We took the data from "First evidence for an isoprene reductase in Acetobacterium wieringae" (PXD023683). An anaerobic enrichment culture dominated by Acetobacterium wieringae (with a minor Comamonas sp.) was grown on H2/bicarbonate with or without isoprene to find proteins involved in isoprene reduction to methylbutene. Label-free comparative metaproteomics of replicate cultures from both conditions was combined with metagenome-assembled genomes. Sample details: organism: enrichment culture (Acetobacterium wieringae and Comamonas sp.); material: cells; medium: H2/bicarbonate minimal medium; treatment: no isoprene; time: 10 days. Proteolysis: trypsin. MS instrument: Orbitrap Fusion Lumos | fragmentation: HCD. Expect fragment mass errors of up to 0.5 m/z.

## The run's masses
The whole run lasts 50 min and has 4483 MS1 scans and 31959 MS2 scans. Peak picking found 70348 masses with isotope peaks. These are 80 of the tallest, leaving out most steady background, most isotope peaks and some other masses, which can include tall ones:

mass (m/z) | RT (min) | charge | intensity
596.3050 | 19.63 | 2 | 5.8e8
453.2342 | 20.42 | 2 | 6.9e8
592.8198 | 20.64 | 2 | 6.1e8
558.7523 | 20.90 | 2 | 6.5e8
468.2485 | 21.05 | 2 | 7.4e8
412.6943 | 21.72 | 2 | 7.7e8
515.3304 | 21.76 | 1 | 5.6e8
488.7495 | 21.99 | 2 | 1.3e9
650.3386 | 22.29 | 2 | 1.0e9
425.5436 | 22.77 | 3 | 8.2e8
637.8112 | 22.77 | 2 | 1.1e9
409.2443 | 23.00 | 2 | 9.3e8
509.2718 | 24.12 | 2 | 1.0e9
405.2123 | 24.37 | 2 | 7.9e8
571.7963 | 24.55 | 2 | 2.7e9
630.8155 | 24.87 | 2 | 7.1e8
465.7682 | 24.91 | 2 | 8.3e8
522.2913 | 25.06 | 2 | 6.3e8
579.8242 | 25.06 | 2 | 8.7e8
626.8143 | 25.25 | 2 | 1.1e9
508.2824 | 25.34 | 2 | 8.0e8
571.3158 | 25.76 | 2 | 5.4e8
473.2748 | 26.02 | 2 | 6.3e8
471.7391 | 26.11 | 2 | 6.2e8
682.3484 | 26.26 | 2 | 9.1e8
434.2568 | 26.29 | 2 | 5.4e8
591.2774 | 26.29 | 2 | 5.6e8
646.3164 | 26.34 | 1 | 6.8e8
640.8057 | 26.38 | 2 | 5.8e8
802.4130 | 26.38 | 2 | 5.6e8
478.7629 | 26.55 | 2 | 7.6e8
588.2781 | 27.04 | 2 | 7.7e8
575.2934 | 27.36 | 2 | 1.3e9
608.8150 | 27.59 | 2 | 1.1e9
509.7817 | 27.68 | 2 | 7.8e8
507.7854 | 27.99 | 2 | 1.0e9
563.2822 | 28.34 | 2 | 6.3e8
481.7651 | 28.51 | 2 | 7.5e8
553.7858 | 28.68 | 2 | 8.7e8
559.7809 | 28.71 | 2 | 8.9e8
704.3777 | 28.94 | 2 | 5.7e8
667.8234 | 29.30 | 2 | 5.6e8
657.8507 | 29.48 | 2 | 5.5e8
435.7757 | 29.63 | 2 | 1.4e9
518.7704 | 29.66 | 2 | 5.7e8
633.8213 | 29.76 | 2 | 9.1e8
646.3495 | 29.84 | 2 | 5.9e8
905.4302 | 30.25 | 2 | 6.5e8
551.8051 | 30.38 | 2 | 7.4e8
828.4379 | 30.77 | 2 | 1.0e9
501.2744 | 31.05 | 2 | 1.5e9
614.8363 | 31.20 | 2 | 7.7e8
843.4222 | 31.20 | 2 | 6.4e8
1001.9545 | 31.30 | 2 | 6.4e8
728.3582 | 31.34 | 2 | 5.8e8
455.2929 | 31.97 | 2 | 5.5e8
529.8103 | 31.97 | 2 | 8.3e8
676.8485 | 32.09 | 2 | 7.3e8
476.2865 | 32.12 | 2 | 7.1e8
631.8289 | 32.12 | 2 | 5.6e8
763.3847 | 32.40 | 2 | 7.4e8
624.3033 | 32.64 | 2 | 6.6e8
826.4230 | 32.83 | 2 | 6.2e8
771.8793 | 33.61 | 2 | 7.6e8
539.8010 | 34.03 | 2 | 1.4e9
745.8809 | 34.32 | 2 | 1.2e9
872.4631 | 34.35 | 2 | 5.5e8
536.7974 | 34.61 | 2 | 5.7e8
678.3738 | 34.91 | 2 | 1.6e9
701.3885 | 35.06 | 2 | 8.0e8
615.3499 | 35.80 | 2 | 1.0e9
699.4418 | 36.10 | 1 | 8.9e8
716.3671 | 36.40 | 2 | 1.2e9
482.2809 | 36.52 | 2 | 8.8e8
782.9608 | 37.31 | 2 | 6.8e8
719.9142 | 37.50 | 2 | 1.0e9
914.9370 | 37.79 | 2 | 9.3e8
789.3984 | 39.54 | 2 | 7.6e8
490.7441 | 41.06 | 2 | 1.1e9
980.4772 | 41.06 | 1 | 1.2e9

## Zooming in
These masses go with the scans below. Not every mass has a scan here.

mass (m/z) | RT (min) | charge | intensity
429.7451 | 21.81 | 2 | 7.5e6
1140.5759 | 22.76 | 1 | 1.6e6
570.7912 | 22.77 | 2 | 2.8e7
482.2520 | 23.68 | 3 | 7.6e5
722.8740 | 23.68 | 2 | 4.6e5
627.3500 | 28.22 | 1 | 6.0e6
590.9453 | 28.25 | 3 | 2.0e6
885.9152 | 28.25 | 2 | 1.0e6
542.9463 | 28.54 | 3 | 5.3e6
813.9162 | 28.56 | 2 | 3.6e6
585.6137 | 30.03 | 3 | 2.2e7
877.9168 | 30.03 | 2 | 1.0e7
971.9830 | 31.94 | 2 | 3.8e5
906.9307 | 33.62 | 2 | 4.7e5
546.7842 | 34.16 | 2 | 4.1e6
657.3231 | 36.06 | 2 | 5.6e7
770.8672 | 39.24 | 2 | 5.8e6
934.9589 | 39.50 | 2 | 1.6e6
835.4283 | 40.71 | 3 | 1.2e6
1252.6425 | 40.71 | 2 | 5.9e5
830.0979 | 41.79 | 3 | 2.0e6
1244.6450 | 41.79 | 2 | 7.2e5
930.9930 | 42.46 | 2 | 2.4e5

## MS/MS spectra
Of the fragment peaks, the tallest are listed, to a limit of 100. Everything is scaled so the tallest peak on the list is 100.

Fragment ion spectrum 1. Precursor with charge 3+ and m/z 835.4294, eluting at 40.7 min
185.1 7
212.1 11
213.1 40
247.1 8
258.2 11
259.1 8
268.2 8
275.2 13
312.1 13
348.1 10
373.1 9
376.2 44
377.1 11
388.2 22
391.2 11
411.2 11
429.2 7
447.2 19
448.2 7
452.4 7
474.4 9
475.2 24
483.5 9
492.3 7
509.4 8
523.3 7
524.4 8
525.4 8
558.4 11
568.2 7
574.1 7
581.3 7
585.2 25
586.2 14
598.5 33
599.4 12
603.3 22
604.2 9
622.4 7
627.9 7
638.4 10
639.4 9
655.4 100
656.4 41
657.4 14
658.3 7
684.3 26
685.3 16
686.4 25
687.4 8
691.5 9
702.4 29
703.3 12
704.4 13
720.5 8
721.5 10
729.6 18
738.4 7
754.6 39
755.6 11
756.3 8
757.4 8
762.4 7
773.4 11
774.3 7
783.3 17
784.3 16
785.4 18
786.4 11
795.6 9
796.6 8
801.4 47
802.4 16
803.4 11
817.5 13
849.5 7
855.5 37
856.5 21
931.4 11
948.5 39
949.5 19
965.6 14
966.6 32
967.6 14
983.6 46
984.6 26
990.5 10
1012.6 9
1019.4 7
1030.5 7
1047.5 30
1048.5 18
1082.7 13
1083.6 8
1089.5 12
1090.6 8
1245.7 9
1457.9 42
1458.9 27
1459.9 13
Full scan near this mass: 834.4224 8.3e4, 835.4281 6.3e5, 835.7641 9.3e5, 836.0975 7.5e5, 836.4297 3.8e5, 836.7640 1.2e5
Labelled peaks: 275.2 (y2), 388.2 (y3), 598.5 (y5), 655.4 (y6), 754.6 (y7), 855.5 (y8), 983.6 (y9), 492.3 (y9^2), 1082.7 (y10), 1245.7 (y11), 1457.9 (y13), 729.6 (y13^2), 391.2 (b3), 603.3 (b5), 702.4 (b6), 801.4 (b7), 948.5 (b8), 1047.5 (b9), 258.2 (y2-NH3), 581.3 (y5-NH3), 965.6 (y9-H2O), 966.6 (y9-NH3), 720.5 (y13-H2O^2), 373.1 (b3-H2O), 585.2 (b5-H2O), 684.3 (b6-H2O), 783.3 (b7-H2O), 931.4 (b8-NH3), 1030.5 (b9-NH3), 773.4 (a7), 599.4 (y5 isotope), 604.2 (b5 isotope), 656.4 (y6 isotope), 703.3 (b6 isotope), 755.6 (y7 isotope), 802.4 (b7 isotope), 856.5 (y8 isotope), 949.5 (b8 isotope), 967.6 (y9-NH3 isotope), 984.6 (y9 isotope), 1048.5 (b9 isotope), 1083.6 (y10 isotope), 1458.9 (y13 isotope)
Proposed peptide: EM(+15.99)NPDVVFVPDYVQTVGPILQK (confidence 99%)

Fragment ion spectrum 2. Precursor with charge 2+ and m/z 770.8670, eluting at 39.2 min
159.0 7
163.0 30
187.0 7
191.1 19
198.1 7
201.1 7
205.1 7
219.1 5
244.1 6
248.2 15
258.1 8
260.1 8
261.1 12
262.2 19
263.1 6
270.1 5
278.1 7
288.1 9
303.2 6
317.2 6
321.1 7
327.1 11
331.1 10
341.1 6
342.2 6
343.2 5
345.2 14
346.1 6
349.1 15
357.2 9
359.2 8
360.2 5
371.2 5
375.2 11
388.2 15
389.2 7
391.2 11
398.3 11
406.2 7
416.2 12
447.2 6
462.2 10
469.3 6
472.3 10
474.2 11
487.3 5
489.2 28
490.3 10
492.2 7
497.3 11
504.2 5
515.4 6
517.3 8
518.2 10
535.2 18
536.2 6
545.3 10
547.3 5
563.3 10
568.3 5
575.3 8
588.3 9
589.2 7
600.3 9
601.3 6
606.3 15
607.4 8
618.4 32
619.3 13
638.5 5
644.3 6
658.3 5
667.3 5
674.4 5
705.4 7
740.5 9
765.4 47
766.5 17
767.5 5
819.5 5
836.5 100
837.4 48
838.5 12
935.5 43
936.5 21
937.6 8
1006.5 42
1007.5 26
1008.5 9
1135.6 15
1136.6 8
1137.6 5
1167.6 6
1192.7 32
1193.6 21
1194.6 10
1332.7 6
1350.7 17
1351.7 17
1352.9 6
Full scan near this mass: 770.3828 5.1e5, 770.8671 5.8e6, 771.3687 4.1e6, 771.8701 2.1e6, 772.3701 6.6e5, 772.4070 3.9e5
Labelled peaks: 262.2 (y2), 375.2 (y3), 489.2 (y4), 618.4 (y5), 765.4 (y6), 836.5 (y7), 935.5 (y8), 1006.5 (y9), 1135.6 (y10), 1192.7 (y11), 1350.7 (y13), 191.1 (b1), 248.2 (b2), 349.1 (b3), 406.2 (b4), 535.2 (b5), 606.3 (b6), 705.4 (b7), 357.2 (y3-H2O), 472.3 (y4-NH3), 600.3 (y5-H2O), 819.5 (y7-NH3), 1332.7 (y13-H2O), 331.1 (b3-H2O), 388.2 (b4-H2O), 517.3 (b5-H2O), 588.3 (b6-H2O), 163.0 (a1), 321.1 (a3), 490.3 (y4 isotope), 536.2 (b5 isotope), 607.4 (b6 isotope), 619.3 (y5 isotope), 766.5 (y6 isotope), 837.4 (y7 isotope), 936.5 (y8 isotope), 1007.5 (y9 isotope), 1136.6 (y10 isotope), 1193.6 (y11 isotope), 1351.7 (y13 isotope)
Proposed peptide: (+43.01)-FGTGEAVAFENIDK (confidence 85%)

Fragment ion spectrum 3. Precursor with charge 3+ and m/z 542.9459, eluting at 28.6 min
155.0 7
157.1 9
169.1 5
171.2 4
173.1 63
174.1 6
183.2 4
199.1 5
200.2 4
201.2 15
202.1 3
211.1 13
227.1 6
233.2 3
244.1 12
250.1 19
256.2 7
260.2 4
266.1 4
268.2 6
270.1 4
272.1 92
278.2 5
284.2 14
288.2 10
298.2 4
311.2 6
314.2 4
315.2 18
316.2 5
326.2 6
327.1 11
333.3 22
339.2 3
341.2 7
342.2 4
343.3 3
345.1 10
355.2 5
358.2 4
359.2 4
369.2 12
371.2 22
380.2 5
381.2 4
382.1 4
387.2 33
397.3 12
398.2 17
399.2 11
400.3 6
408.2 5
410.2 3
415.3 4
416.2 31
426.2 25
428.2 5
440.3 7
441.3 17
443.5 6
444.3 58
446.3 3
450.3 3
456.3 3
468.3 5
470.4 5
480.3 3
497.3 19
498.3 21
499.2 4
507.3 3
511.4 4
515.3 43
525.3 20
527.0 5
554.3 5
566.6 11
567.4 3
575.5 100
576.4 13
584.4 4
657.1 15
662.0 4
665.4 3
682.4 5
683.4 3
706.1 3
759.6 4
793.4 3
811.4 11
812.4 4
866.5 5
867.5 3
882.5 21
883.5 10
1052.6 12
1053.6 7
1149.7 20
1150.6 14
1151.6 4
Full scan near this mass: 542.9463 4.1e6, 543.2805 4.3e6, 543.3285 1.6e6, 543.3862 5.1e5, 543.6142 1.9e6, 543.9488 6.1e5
Labelled peaks: 284.2 (y2), 355.2 (y3), 426.2 (y4), 554.3 (y5), 682.4 (y6), 811.4 (y7), 882.5 (y8), 498.3 (y9^2), 1052.6 (y10), 1149.7 (y11), 575.5 (y11^2), 657.1 (y12^2), 201.2 (b2), 315.2 (b3), 408.2 (y4-H2O), 397.3 (y7-H2O^2), 566.6 (y11-H2O^2), 183.2 (b2-H2O), 298.2 (b3-NH3), 173.1 (a2), 812.4 (y7 isotope), 883.5 (y8 isotope), 1053.6 (y10 isotope), 1150.6 (y11 isotope)
Proposed peptide: SINYPGLAEQQAAHK (confidence 99%)

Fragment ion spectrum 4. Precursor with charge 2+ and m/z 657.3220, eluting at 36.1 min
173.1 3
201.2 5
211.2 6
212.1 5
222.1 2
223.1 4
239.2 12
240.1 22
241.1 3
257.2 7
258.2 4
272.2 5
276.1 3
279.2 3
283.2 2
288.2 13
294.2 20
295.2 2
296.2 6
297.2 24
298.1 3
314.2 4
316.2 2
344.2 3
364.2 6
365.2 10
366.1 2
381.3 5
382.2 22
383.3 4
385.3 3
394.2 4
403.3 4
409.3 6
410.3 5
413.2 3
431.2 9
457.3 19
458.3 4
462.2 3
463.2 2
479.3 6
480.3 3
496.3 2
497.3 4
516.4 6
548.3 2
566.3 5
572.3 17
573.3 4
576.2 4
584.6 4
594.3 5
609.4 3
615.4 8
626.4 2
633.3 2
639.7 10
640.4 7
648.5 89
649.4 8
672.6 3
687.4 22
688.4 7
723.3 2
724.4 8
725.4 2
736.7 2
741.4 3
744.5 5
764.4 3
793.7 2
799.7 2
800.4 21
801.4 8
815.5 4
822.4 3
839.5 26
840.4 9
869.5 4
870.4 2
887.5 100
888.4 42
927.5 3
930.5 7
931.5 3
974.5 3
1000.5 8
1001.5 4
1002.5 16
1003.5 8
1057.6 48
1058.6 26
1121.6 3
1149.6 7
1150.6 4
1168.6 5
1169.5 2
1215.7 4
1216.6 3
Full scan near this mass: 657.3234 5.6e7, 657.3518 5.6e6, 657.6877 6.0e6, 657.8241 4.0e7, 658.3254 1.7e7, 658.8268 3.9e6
Labelled peaks: 294.2 (y2), 457.3 (y3), 572.3 (y4), 687.4 (y5), 800.4 (y6), 887.5 (y7), 1000.5 (y8), 1057.6 (y9), 257.2 (b2), 314.2 (b3), 869.5 (y7-H2O), 1168.6 (y10-NH3), 239.2 (b2-H2O), 240.1 (b2-NH3), 296.2 (b3-H2O), 297.2 (b3-NH3), 409.3 (b4-H2O), 496.3 (b5-H2O), 497.3 (b5-NH3), 609.4 (b6-H2O), 724.4 (b7-H2O), 839.5 (b8-H2O), 1002.5 (b9-H2O), 1149.6 (b10-H2O), 648.5 (precursor-H2O^2), 458.3 (y3 isotope), 573.3 (y4 isotope), 688.4 (y5 isotope), 801.4 (y6 isotope), 888.4 (y7 isotope), 1001.5 (y8 isotope), 1058.6 (y9 isotope), 1169.5 (y10-NH3 isotope)
Proposed peptide: QQGISLDDYFK (confidence 99%)

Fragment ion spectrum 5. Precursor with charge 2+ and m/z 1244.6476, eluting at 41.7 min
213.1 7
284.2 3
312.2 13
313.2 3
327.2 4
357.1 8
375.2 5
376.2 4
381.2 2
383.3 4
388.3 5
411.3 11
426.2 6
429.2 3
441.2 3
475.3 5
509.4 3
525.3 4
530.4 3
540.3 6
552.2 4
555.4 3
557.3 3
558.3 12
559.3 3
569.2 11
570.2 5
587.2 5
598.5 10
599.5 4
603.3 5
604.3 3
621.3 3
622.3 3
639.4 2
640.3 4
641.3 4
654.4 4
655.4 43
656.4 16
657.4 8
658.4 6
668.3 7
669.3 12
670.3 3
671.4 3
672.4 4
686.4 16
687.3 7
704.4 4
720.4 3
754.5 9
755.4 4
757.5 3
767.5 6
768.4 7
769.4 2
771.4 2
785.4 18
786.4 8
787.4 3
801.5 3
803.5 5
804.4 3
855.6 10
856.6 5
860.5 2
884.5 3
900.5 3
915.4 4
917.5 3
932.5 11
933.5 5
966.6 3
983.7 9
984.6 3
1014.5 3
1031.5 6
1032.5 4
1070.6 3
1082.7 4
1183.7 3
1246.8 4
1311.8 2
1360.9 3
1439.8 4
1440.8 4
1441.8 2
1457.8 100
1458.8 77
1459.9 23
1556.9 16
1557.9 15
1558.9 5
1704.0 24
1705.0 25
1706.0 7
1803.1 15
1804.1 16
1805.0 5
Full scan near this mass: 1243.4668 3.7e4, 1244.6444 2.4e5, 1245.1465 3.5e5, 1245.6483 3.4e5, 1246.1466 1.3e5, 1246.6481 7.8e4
Relative to scan 1, the neutral mass is about 15.99 Da lighter. Shared peaks include that scan's y3, y5, y6, y7, y8, y9, y10 and y13. Moved by the same mass: that scan's b3 to 375.2, b5 to 587.2, b6 to 686.4, b7 to 785.4, b8 to 932.5.
Labelled peaks: 388.3 (y3), 598.5 (y5), 655.4 (y6), 754.5 (y7), 855.6 (y8), 983.7 (y9), 1082.7 (y10), 1360.9 (y12), 1457.8 (y13), 1556.9 (y14), 1704.0 (y15), 1803.1 (y16), 375.2 (b3), 587.2 (b5), 686.4 (b6), 785.4 (b7), 932.5 (b8), 1031.5 (b9), 966.6 (y9-NH3), 1439.8 (y13-H2O), 1440.8 (y13-NH3), 357.1 (b3-H2O), 569.2 (b5-H2O), 668.3 (b6-H2O), 669.3 (b6-NH3), 767.5 (b7-H2O), 768.4 (b7-NH3), 915.4 (b8-NH3), 1014.5 (b9-NH3), 757.5 (a7), 599.5 (y5 isotope), 656.4 (y6 isotope), 670.3 (b6-NH3 isotope), 687.3 (b6 isotope), 755.4 (y7 isotope), 769.4 (b7-NH3 isotope), 786.4 (b7 isotope), 856.6 (y8 isotope), 933.5 (b8 isotope), 984.6 (y9 isotope), 1032.5 (b9 isotope), 1441.8 (y13-NH3 isotope), 1458.8 (y13 isotope), 1557.9 (y14 isotope), 1705.0 (y15 isotope), 1804.1 (y16 isotope)
Proposed peptide: EMNPDVVFVPDYVQTVGPILQK (confidence 99%)

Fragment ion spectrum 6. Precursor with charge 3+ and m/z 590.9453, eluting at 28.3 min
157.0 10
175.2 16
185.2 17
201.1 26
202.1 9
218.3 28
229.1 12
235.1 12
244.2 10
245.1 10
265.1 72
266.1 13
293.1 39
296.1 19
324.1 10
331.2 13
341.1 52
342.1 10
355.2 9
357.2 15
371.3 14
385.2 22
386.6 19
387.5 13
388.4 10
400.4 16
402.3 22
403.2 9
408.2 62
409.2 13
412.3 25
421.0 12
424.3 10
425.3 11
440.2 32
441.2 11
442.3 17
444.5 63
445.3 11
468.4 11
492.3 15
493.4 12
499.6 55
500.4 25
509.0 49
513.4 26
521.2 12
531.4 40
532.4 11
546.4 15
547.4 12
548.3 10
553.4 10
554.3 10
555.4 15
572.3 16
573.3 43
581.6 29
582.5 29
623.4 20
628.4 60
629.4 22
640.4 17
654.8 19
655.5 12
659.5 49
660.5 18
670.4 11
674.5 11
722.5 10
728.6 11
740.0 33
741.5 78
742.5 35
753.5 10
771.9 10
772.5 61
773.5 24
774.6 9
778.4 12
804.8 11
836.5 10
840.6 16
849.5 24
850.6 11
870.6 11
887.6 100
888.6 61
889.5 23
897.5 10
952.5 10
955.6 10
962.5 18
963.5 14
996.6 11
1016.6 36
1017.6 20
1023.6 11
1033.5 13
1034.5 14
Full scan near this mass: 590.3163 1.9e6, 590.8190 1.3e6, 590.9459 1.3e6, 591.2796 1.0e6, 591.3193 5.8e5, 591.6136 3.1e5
Labelled peaks: 175.2 (y1), 546.4 (y4), 674.5 (y5), 573.3 (y9^2), 654.8 (y10^2), 728.6 (y11^2), 771.9 (y12^2), 836.5 (y13^2), 229.1 (b2), 741.5 (b6), 499.6 (b8^2), 201.1 (a2), 742.5 (b6 isotope)
Proposed peptide: VESM(+15.99)YDEQVKELER (confidence 90%)

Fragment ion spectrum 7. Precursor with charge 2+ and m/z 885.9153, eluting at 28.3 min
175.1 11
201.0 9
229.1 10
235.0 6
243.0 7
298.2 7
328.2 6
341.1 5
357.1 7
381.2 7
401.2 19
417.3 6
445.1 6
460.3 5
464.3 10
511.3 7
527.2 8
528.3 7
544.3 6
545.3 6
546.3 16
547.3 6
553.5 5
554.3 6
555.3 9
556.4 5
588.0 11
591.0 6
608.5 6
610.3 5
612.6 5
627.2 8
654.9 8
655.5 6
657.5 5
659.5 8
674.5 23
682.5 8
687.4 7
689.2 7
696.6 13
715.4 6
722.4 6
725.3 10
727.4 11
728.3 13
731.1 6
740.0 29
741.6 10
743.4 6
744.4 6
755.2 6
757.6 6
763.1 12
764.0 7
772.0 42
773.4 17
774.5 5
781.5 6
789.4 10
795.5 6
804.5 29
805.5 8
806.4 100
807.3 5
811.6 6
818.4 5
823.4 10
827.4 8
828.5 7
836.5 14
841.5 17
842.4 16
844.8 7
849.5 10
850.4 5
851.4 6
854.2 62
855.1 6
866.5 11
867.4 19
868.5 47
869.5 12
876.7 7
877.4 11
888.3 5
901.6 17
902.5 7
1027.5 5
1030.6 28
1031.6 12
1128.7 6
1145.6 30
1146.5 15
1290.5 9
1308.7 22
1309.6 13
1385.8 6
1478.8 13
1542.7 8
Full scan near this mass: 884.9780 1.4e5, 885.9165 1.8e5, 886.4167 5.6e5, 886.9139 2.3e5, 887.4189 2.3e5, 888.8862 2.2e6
Same neutral mass as scan 6, in a different charge state and at about the same time. Recurring here: that scan's b2, y1, y4, y5, y10^2, y11^2, y12^2 and y13^2.
Labelled peaks: 175.1 (y1), 417.3 (y3), 546.3 (y4), 674.5 (y5), 773.4 (y6), 901.6 (y7), 1030.6 (y8), 1145.6 (y9), 1308.7 (y10), 654.9 (y10^2), 728.3 (y11^2), 1542.7 (y12), 772.0 (y12^2), 836.5 (y13^2), 229.1 (b2), 827.4 (y13-H2O^2), 298.2 (b3-H2O), 445.1 (b4-H2O), 201.0 (a2), 547.3 (y4 isotope), 774.5 (y6 isotope), 902.5 (y7 isotope), 1031.6 (y8 isotope), 1146.5 (y9 isotope), 1309.6 (y10 isotope)
Proposed peptide: VESM(+15.99)YDEQVKELER (confidence 99%)

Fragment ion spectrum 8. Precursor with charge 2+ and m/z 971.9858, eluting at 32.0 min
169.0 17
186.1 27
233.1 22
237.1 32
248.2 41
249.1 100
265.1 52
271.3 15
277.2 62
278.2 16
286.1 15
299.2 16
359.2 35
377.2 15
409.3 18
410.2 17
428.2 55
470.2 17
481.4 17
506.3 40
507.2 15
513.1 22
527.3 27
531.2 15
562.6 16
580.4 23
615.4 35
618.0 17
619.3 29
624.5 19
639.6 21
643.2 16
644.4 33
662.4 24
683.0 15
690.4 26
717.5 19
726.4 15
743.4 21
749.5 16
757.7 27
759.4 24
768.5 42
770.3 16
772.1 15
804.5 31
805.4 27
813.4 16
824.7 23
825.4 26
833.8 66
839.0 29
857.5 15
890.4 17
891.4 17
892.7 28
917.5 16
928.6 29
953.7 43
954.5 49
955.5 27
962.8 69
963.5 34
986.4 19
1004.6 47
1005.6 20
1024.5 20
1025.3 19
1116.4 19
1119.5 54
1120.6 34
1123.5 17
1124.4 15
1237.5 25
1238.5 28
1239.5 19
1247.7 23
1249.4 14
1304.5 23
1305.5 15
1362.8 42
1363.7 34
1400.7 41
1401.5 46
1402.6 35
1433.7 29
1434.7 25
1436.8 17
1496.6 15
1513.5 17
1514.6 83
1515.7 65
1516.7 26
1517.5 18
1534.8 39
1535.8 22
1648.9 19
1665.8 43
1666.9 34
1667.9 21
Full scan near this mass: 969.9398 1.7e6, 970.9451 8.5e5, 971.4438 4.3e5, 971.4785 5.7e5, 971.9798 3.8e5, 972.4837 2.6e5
Labelled peaks: 248.2 (y2), 377.2 (y3), 506.3 (y4), 619.3 (y5), 690.4 (y6), 804.5 (y7), 917.5 (y8), 1004.6 (y9), 1119.5 (y10), 1247.7 (y11), 624.5 (y11^2), 1362.8 (y12), 1433.7 (y13), 717.5 (y13^2), 1534.8 (y14), 1665.8 (y15), 277.2 (b2), 580.4 (b5), 1436.8 (b13), 359.2 (y3-H2O), 249.1 (a2), 962.8 (precursor-H2O^2), 507.2 (y4 isotope), 1005.6 (y9 isotope), 1120.6 (y10 isotope), 1363.7 (y12 isotope), 1434.7 (y13 isotope), 1535.8 (y14 isotope), 1666.9 (y15 isotope)
Proposed peptide: YIMTADKDSLNALEETK as its M+1 isotope (confidence 90%)

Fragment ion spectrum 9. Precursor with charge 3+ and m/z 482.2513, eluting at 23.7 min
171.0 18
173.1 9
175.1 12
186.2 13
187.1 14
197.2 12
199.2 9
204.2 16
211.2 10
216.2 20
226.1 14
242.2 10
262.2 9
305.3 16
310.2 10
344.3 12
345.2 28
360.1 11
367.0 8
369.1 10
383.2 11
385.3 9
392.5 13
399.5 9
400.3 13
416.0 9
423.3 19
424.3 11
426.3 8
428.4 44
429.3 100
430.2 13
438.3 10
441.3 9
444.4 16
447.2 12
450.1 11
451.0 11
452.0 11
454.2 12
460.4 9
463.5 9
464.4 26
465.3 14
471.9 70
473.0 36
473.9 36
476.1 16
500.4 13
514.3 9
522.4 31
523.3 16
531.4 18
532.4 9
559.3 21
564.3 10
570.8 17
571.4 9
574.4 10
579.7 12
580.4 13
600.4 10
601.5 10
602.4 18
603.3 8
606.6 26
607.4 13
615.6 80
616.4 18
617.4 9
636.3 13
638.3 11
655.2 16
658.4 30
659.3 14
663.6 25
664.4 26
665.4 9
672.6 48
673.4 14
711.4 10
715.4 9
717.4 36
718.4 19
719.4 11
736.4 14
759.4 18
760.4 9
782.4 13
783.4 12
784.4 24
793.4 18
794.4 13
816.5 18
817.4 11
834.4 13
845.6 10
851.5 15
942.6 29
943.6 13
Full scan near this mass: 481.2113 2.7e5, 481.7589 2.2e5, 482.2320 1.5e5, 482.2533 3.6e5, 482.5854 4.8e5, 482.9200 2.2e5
Labelled peaks: 175.1 (y1), 345.2 (y3), 444.4 (y4), 531.4 (y5), 602.4 (y6), 717.4 (y7), 845.6 (y8), 423.3 (y8^2), 942.6 (y9), 471.9 (y9^2), 522.4 (y10^2), 615.6 (y12^2), 672.6 (y13^2), 216.2 (b2), 600.4 (b6), 426.3 (y4-H2O), 199.2 (b2-NH3), 603.3 (y6 isotope), 718.4 (y7 isotope), 943.6 (y9 isotope)
Proposed peptide: TNADTPKDASVAVR (confidence 99%)

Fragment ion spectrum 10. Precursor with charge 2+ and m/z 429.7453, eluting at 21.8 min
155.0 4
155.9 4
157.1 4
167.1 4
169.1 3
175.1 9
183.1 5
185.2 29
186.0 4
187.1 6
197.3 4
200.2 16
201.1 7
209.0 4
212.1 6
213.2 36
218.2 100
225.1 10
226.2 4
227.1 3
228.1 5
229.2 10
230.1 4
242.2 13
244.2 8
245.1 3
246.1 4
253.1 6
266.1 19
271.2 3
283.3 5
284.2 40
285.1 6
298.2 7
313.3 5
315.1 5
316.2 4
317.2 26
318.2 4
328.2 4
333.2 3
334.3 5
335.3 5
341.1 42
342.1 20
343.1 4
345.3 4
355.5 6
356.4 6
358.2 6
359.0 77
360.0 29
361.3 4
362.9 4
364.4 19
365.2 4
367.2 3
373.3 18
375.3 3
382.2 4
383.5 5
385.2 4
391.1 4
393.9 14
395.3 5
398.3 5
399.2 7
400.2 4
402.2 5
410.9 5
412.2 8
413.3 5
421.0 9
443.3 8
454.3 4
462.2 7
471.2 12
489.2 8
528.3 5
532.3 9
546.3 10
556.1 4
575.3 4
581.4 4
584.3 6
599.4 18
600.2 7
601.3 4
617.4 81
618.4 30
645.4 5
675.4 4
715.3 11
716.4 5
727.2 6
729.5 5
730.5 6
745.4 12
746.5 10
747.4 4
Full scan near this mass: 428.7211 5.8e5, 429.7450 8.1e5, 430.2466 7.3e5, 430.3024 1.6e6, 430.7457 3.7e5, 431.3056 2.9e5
Labelled peaks: no assignments
Proposed peptide: unassigned

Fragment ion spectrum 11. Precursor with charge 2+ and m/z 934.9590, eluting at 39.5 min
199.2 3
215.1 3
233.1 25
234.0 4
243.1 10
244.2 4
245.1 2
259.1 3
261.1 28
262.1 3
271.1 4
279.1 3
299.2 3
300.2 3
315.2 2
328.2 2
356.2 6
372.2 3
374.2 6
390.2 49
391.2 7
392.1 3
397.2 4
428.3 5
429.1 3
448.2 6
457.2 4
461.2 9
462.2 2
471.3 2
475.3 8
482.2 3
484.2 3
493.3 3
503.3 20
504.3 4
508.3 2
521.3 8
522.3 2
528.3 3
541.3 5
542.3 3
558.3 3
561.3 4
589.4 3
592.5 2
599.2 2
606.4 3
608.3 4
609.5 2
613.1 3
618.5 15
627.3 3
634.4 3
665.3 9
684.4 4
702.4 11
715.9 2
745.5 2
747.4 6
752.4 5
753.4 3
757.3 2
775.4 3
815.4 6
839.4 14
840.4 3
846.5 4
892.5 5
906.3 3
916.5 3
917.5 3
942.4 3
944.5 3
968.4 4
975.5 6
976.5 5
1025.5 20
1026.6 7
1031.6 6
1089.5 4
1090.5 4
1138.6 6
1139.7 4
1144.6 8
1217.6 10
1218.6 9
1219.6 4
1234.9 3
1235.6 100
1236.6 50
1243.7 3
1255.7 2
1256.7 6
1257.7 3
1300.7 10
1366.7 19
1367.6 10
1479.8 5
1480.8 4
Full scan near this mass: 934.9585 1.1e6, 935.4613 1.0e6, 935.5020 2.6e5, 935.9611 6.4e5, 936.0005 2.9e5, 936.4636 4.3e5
Labelled peaks: 461.2 (y4), 608.3 (y5), 665.3 (y6), 752.4 (y7), 839.4 (y8), 968.4 (y9), 1025.5 (y10), 1138.6 (y11), 1235.6 (y12), 618.5 (y12^2), 1366.7 (y13), 503.3 (b4), 634.4 (b5), 1217.6 (y12-H2O), 1243.7 (b12-H2O), 233.1 (a2), 475.3 (a4), 606.4 (a5), 243.1 (b2-H2O or y2-H2O), 261.1 (y2 or b2), 390.2 (y3 or b3), 462.2 (y4 isotope), 504.3 (b4 isotope), 753.4 (y7 isotope), 840.4 (y8 isotope), 1026.6 (y10 isotope), 1139.7 (y11 isotope), 1236.6 (y12 isotope), 1367.6 (y13 isotope)
Proposed peptide: FIELMPLGESSGFAENK (confidence 98%)

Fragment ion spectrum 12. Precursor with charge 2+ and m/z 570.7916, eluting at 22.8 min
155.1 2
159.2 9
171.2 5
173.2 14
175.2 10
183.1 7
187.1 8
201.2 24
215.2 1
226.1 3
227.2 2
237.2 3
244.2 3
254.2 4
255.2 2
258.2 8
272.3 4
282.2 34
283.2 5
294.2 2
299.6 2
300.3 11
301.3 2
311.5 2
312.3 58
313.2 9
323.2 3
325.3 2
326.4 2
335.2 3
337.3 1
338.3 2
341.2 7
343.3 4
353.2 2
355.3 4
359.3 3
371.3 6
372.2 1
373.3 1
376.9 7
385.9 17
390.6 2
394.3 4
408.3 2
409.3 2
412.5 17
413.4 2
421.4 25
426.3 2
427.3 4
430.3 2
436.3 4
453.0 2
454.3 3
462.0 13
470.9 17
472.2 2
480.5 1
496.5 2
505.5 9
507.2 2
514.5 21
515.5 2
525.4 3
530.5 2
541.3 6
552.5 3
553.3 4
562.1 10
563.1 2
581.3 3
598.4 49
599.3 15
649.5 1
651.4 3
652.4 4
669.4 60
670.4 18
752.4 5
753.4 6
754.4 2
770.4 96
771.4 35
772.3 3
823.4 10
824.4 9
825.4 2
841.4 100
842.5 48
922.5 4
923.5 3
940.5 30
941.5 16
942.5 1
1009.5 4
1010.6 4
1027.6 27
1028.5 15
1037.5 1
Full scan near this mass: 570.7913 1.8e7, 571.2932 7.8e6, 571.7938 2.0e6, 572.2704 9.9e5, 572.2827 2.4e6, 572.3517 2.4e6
Labelled peaks: 175.2 (y1), 312.3 (y2), 427.3 (y3), 541.3 (y4), 598.4 (y5), 669.4 (y6), 335.2 (y6^2), 770.4 (y7), 385.9 (y7^2), 841.4 (y8), 421.4 (y8^2), 940.5 (y9), 470.9 (y9^2), 1027.6 (y10), 514.5 (y10^2), 201.2 (b2), 300.3 (b3), 371.3 (b4), 294.2 (y2-H2O), 581.3 (y5-NH3), 651.4 (y6-H2O), 652.4 (y6-NH3), 752.4 (y7-H2O), 753.4 (y7-NH3), 823.4 (y8-H2O), 412.5 (y8-H2O^2), 922.5 (y9-H2O), 462.0 (y9-H2O^2), 1009.5 (y10-H2O), 1010.6 (y10-NH3), 505.5 (y10-H2O^2), 183.1 (b2-H2O), 282.2 (b3-H2O), 353.2 (b4-H2O), 454.3 (b5-H2O), 525.4 (b6-H2O), 173.2 (a2), 272.3 (a3), 343.3 (a4), 562.1 (precursor-H2O^2), 372.2 (b4 isotope), 599.3 (y5 isotope), 670.4 (y6 isotope), 754.4 (y7-NH3 isotope), 771.4 (y7 isotope), 842.5 (y8 isotope), 941.5 (y9 isotope), 1028.5 (y10 isotope)
Proposed peptide: ISVATAGNDHR (confidence 99%)

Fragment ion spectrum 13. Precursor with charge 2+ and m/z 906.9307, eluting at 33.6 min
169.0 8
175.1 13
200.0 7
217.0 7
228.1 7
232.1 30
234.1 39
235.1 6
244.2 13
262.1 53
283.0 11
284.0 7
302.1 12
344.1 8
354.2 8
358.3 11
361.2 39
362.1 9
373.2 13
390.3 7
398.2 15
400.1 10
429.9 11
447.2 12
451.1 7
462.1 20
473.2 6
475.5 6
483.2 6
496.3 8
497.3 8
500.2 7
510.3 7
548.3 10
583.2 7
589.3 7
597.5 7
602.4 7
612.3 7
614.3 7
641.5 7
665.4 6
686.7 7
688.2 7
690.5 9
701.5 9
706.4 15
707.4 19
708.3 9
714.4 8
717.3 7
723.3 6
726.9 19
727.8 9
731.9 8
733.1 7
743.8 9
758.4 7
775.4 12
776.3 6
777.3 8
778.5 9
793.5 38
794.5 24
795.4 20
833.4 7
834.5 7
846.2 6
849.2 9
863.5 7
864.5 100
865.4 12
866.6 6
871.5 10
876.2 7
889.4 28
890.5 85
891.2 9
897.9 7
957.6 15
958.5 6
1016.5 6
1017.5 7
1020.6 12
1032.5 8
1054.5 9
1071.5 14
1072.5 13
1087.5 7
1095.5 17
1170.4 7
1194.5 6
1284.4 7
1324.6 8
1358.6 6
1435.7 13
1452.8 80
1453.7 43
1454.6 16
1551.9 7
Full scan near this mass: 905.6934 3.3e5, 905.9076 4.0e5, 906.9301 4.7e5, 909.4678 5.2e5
Labelled peaks: 358.3 (y3), 473.2 (y4), 707.4 (y6), 957.6 (y8), 1071.5 (y9), 1452.8 (y13), 726.9 (y13^2), 262.1 (b2), 361.2 (b3), 602.4 (y5-H2O), 1054.5 (y9-NH3), 1435.7 (y13-NH3), 344.1 (b3-NH3), 234.1 (a2), 714.4 (a7), 244.2 (y2 or b2-H2O), 897.9 (precursor-H2O^2), 362.1 (b3 isotope), 708.3 (y6 isotope), 958.5 (y8 isotope), 1453.7 (y13 isotope)
Proposed peptide: NFVPANVNSYSFDNPK (confidence 98%)

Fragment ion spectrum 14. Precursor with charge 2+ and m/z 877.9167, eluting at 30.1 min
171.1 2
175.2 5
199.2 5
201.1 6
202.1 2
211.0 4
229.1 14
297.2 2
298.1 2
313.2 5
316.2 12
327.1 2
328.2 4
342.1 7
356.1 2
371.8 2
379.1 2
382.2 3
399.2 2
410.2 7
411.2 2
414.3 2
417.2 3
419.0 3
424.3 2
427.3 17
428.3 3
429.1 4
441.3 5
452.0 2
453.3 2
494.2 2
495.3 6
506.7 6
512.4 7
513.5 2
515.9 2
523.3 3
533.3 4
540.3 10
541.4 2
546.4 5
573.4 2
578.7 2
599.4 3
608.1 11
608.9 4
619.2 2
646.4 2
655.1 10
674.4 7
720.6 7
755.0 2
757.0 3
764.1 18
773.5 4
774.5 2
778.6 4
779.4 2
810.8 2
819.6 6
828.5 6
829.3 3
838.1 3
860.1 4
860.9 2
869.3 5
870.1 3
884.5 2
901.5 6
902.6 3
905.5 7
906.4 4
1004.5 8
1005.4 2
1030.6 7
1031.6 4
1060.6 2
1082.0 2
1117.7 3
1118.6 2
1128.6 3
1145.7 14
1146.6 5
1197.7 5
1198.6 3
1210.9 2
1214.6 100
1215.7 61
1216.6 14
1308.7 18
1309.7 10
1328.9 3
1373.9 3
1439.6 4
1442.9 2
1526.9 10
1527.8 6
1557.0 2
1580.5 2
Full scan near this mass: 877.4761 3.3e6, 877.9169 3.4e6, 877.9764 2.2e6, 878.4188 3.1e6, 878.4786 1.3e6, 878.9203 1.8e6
Compared with scan 6, this peptide measures about 16.00 Da lighter. The peaks in common include that scan's b2, y1, y4, y5 and y10^2. Shifted by that mass, divided by the ion's charge: scan 6's y12^2 to 764.1, y13^2 to 828.5.
Labelled peaks: 175.2 (y1), 417.2 (y3), 546.4 (y4), 674.4 (y5), 773.5 (y6), 901.5 (y7), 1030.6 (y8), 1145.7 (y9), 1308.7 (y10), 655.1 (y10^2), 1526.9 (y12), 764.1 (y12^2), 828.5 (y13^2), 229.1 (b2), 316.2 (b3), 884.5 (y7-NH3), 1128.6 (y9-NH3), 298.1 (b3-H2O), 429.1 (b4-H2O), 201.1 (a2), 774.5 (y6 isotope), 902.6 (y7 isotope), 1031.6 (y8 isotope), 1146.6 (y9 isotope), 1309.7 (y10 isotope), 1527.8 (y12 isotope)
Proposed peptide: VESMYDEQVKELER (confidence 99%)

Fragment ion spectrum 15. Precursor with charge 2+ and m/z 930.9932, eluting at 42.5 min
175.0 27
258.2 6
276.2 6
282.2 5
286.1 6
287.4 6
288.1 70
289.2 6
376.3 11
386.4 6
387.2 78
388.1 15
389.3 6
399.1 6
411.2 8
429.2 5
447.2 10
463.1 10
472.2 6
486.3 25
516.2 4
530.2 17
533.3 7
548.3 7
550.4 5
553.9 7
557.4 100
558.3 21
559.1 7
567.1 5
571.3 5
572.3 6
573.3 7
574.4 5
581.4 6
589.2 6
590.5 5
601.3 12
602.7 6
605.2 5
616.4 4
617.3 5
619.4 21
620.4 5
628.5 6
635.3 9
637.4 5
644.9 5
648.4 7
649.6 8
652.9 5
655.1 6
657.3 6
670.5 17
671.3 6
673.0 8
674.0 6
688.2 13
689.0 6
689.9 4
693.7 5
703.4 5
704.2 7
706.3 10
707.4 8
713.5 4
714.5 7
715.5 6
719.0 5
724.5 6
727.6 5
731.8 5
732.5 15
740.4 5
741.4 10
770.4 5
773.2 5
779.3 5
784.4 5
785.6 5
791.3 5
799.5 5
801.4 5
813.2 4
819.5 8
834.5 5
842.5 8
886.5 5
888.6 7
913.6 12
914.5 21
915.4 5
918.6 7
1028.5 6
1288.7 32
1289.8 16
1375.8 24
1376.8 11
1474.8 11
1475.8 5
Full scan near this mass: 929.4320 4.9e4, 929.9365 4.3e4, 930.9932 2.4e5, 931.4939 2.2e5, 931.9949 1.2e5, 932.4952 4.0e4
Labelled peaks: 276.2 (y2), 389.3 (y3), 557.4 (y5), 741.4 (y7), 842.5 (y8), 913.6 (y9), 1028.5 (y10), 1288.7 (y12), 644.9 (y12^2), 1375.8 (y13), 688.2 (y13^2), 1474.8 (y14), 175.0 (b1), 288.1 (b2), 387.2 (b3), 486.3 (b4), 573.3 (b5), 258.2 (y2-H2O), 724.5 (y7-NH3), 670.5 (y6 or b6), 388.1 (b3 isotope), 558.3 (y5 isotope), 1289.8 (y12 isotope), 1376.8 (y13 isotope), 1475.8 (y14 isotope)
Proposed peptide: (+43.01)-MIVVSPYDATAIPAIEK (confidence 90%)

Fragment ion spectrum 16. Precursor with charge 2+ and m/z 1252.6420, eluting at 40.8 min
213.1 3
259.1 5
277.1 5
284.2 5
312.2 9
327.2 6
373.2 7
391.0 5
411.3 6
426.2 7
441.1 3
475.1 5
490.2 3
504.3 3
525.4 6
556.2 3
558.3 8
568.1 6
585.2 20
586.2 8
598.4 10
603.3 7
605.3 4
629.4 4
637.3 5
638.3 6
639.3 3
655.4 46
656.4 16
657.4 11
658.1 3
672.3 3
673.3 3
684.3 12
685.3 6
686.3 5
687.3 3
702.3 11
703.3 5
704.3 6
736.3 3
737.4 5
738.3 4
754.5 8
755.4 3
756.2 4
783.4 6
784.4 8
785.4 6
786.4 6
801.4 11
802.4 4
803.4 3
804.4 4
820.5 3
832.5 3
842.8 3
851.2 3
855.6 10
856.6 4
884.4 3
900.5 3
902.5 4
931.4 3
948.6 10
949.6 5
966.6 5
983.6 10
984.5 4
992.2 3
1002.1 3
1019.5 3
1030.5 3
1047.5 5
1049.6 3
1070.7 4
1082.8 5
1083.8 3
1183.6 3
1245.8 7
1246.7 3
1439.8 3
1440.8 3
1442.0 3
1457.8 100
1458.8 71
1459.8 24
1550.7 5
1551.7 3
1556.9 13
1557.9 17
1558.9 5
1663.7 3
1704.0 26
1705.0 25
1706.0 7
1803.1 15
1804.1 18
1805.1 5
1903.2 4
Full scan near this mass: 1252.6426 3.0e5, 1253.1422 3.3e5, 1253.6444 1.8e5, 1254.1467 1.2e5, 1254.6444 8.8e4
The same neutral mass as scan 1, in a different charge state and at about the same time. Recurring here: scan 1's y5, y6, y7, y8, y9, y10, y11 and y13.
Labelled peaks: 598.4 (y5), 655.4 (y6), 754.5 (y7), 855.6 (y8), 983.6 (y9), 1082.8 (y10), 1245.8 (y11), 1457.8 (y13), 1556.9 (y14), 1704.0 (y15), 1803.1 (y16), 277.1 (b2), 391.0 (b3), 603.3 (b5), 702.3 (b6), 801.4 (b7), 948.6 (b8), 1047.5 (b9), 637.3 (y6-H2O), 638.3 (y6-NH3), 737.4 (y7-NH3), 966.6 (y9-NH3), 1439.8 (y13-H2O), 259.1 (b2-H2O), 373.2 (b3-H2O), 585.2 (b5-H2O), 684.3 (b6-H2O), 783.4 (b7-H2O), 784.4 (b7-NH3), 931.4 (b8-NH3), 1030.5 (b9-NH3), 1019.5 (a9), 639.3 (y6-NH3 isotope), 656.4 (y6 isotope), 703.3 (b6 isotope), 755.4 (y7 isotope), 802.4 (b7 isotope), 856.6 (y8 isotope), 949.6 (b8 isotope), 984.5 (y9 isotope), 1083.8 (y10 isotope), 1246.7 (y11 isotope), 1458.8 (y13 isotope), 1705.0 (y15 isotope), 1804.1 (y16 isotope)
Proposed peptide: EM(+15.99)NPDVVFVPDYVQTVGPILQK (confidence 99%)

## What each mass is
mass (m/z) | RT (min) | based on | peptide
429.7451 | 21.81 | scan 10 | no label
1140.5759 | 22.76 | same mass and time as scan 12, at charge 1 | ISVATAGNDHR
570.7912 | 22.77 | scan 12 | ISVATAGNDHR
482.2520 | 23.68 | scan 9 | TNADTPKDASVAVR
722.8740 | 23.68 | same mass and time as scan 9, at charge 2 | TNADTPKDASVAVR
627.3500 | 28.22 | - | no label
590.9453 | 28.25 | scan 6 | VESM(+15.99)YDEQVKELER
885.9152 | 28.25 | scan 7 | VESM(+15.99)YDEQVKELER
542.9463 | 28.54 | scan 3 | SINYPGLAEQQAAHK
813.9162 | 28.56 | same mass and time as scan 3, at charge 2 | SINYPGLAEQQAAHK
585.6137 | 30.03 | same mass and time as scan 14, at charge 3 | VESMYDEQVKELER
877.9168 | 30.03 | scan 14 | VESMYDEQVKELER
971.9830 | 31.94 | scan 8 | YIMTADKDSLNALEETK as its M+1 isotope
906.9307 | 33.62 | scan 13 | NFVPANVNSYSFDNPK
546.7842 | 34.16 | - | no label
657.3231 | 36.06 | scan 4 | QQGISLDDYFK
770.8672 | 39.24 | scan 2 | (+43.01)-FGTGEAVAFENIDK
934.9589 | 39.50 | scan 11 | FIELMPLGESSGFAENK
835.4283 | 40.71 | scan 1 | EM(+15.99)NPDVVFVPDYVQTVGPILQK
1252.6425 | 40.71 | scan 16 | EM(+15.99)NPDVVFVPDYVQTVGPILQK
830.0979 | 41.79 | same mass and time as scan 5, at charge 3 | EMNPDVVFVPDYVQTVGPILQK
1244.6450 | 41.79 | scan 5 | EMNPDVVFVPDYVQTVGPILQK
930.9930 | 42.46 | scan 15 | (+43.01)-MIVVSPYDATAIPAIEK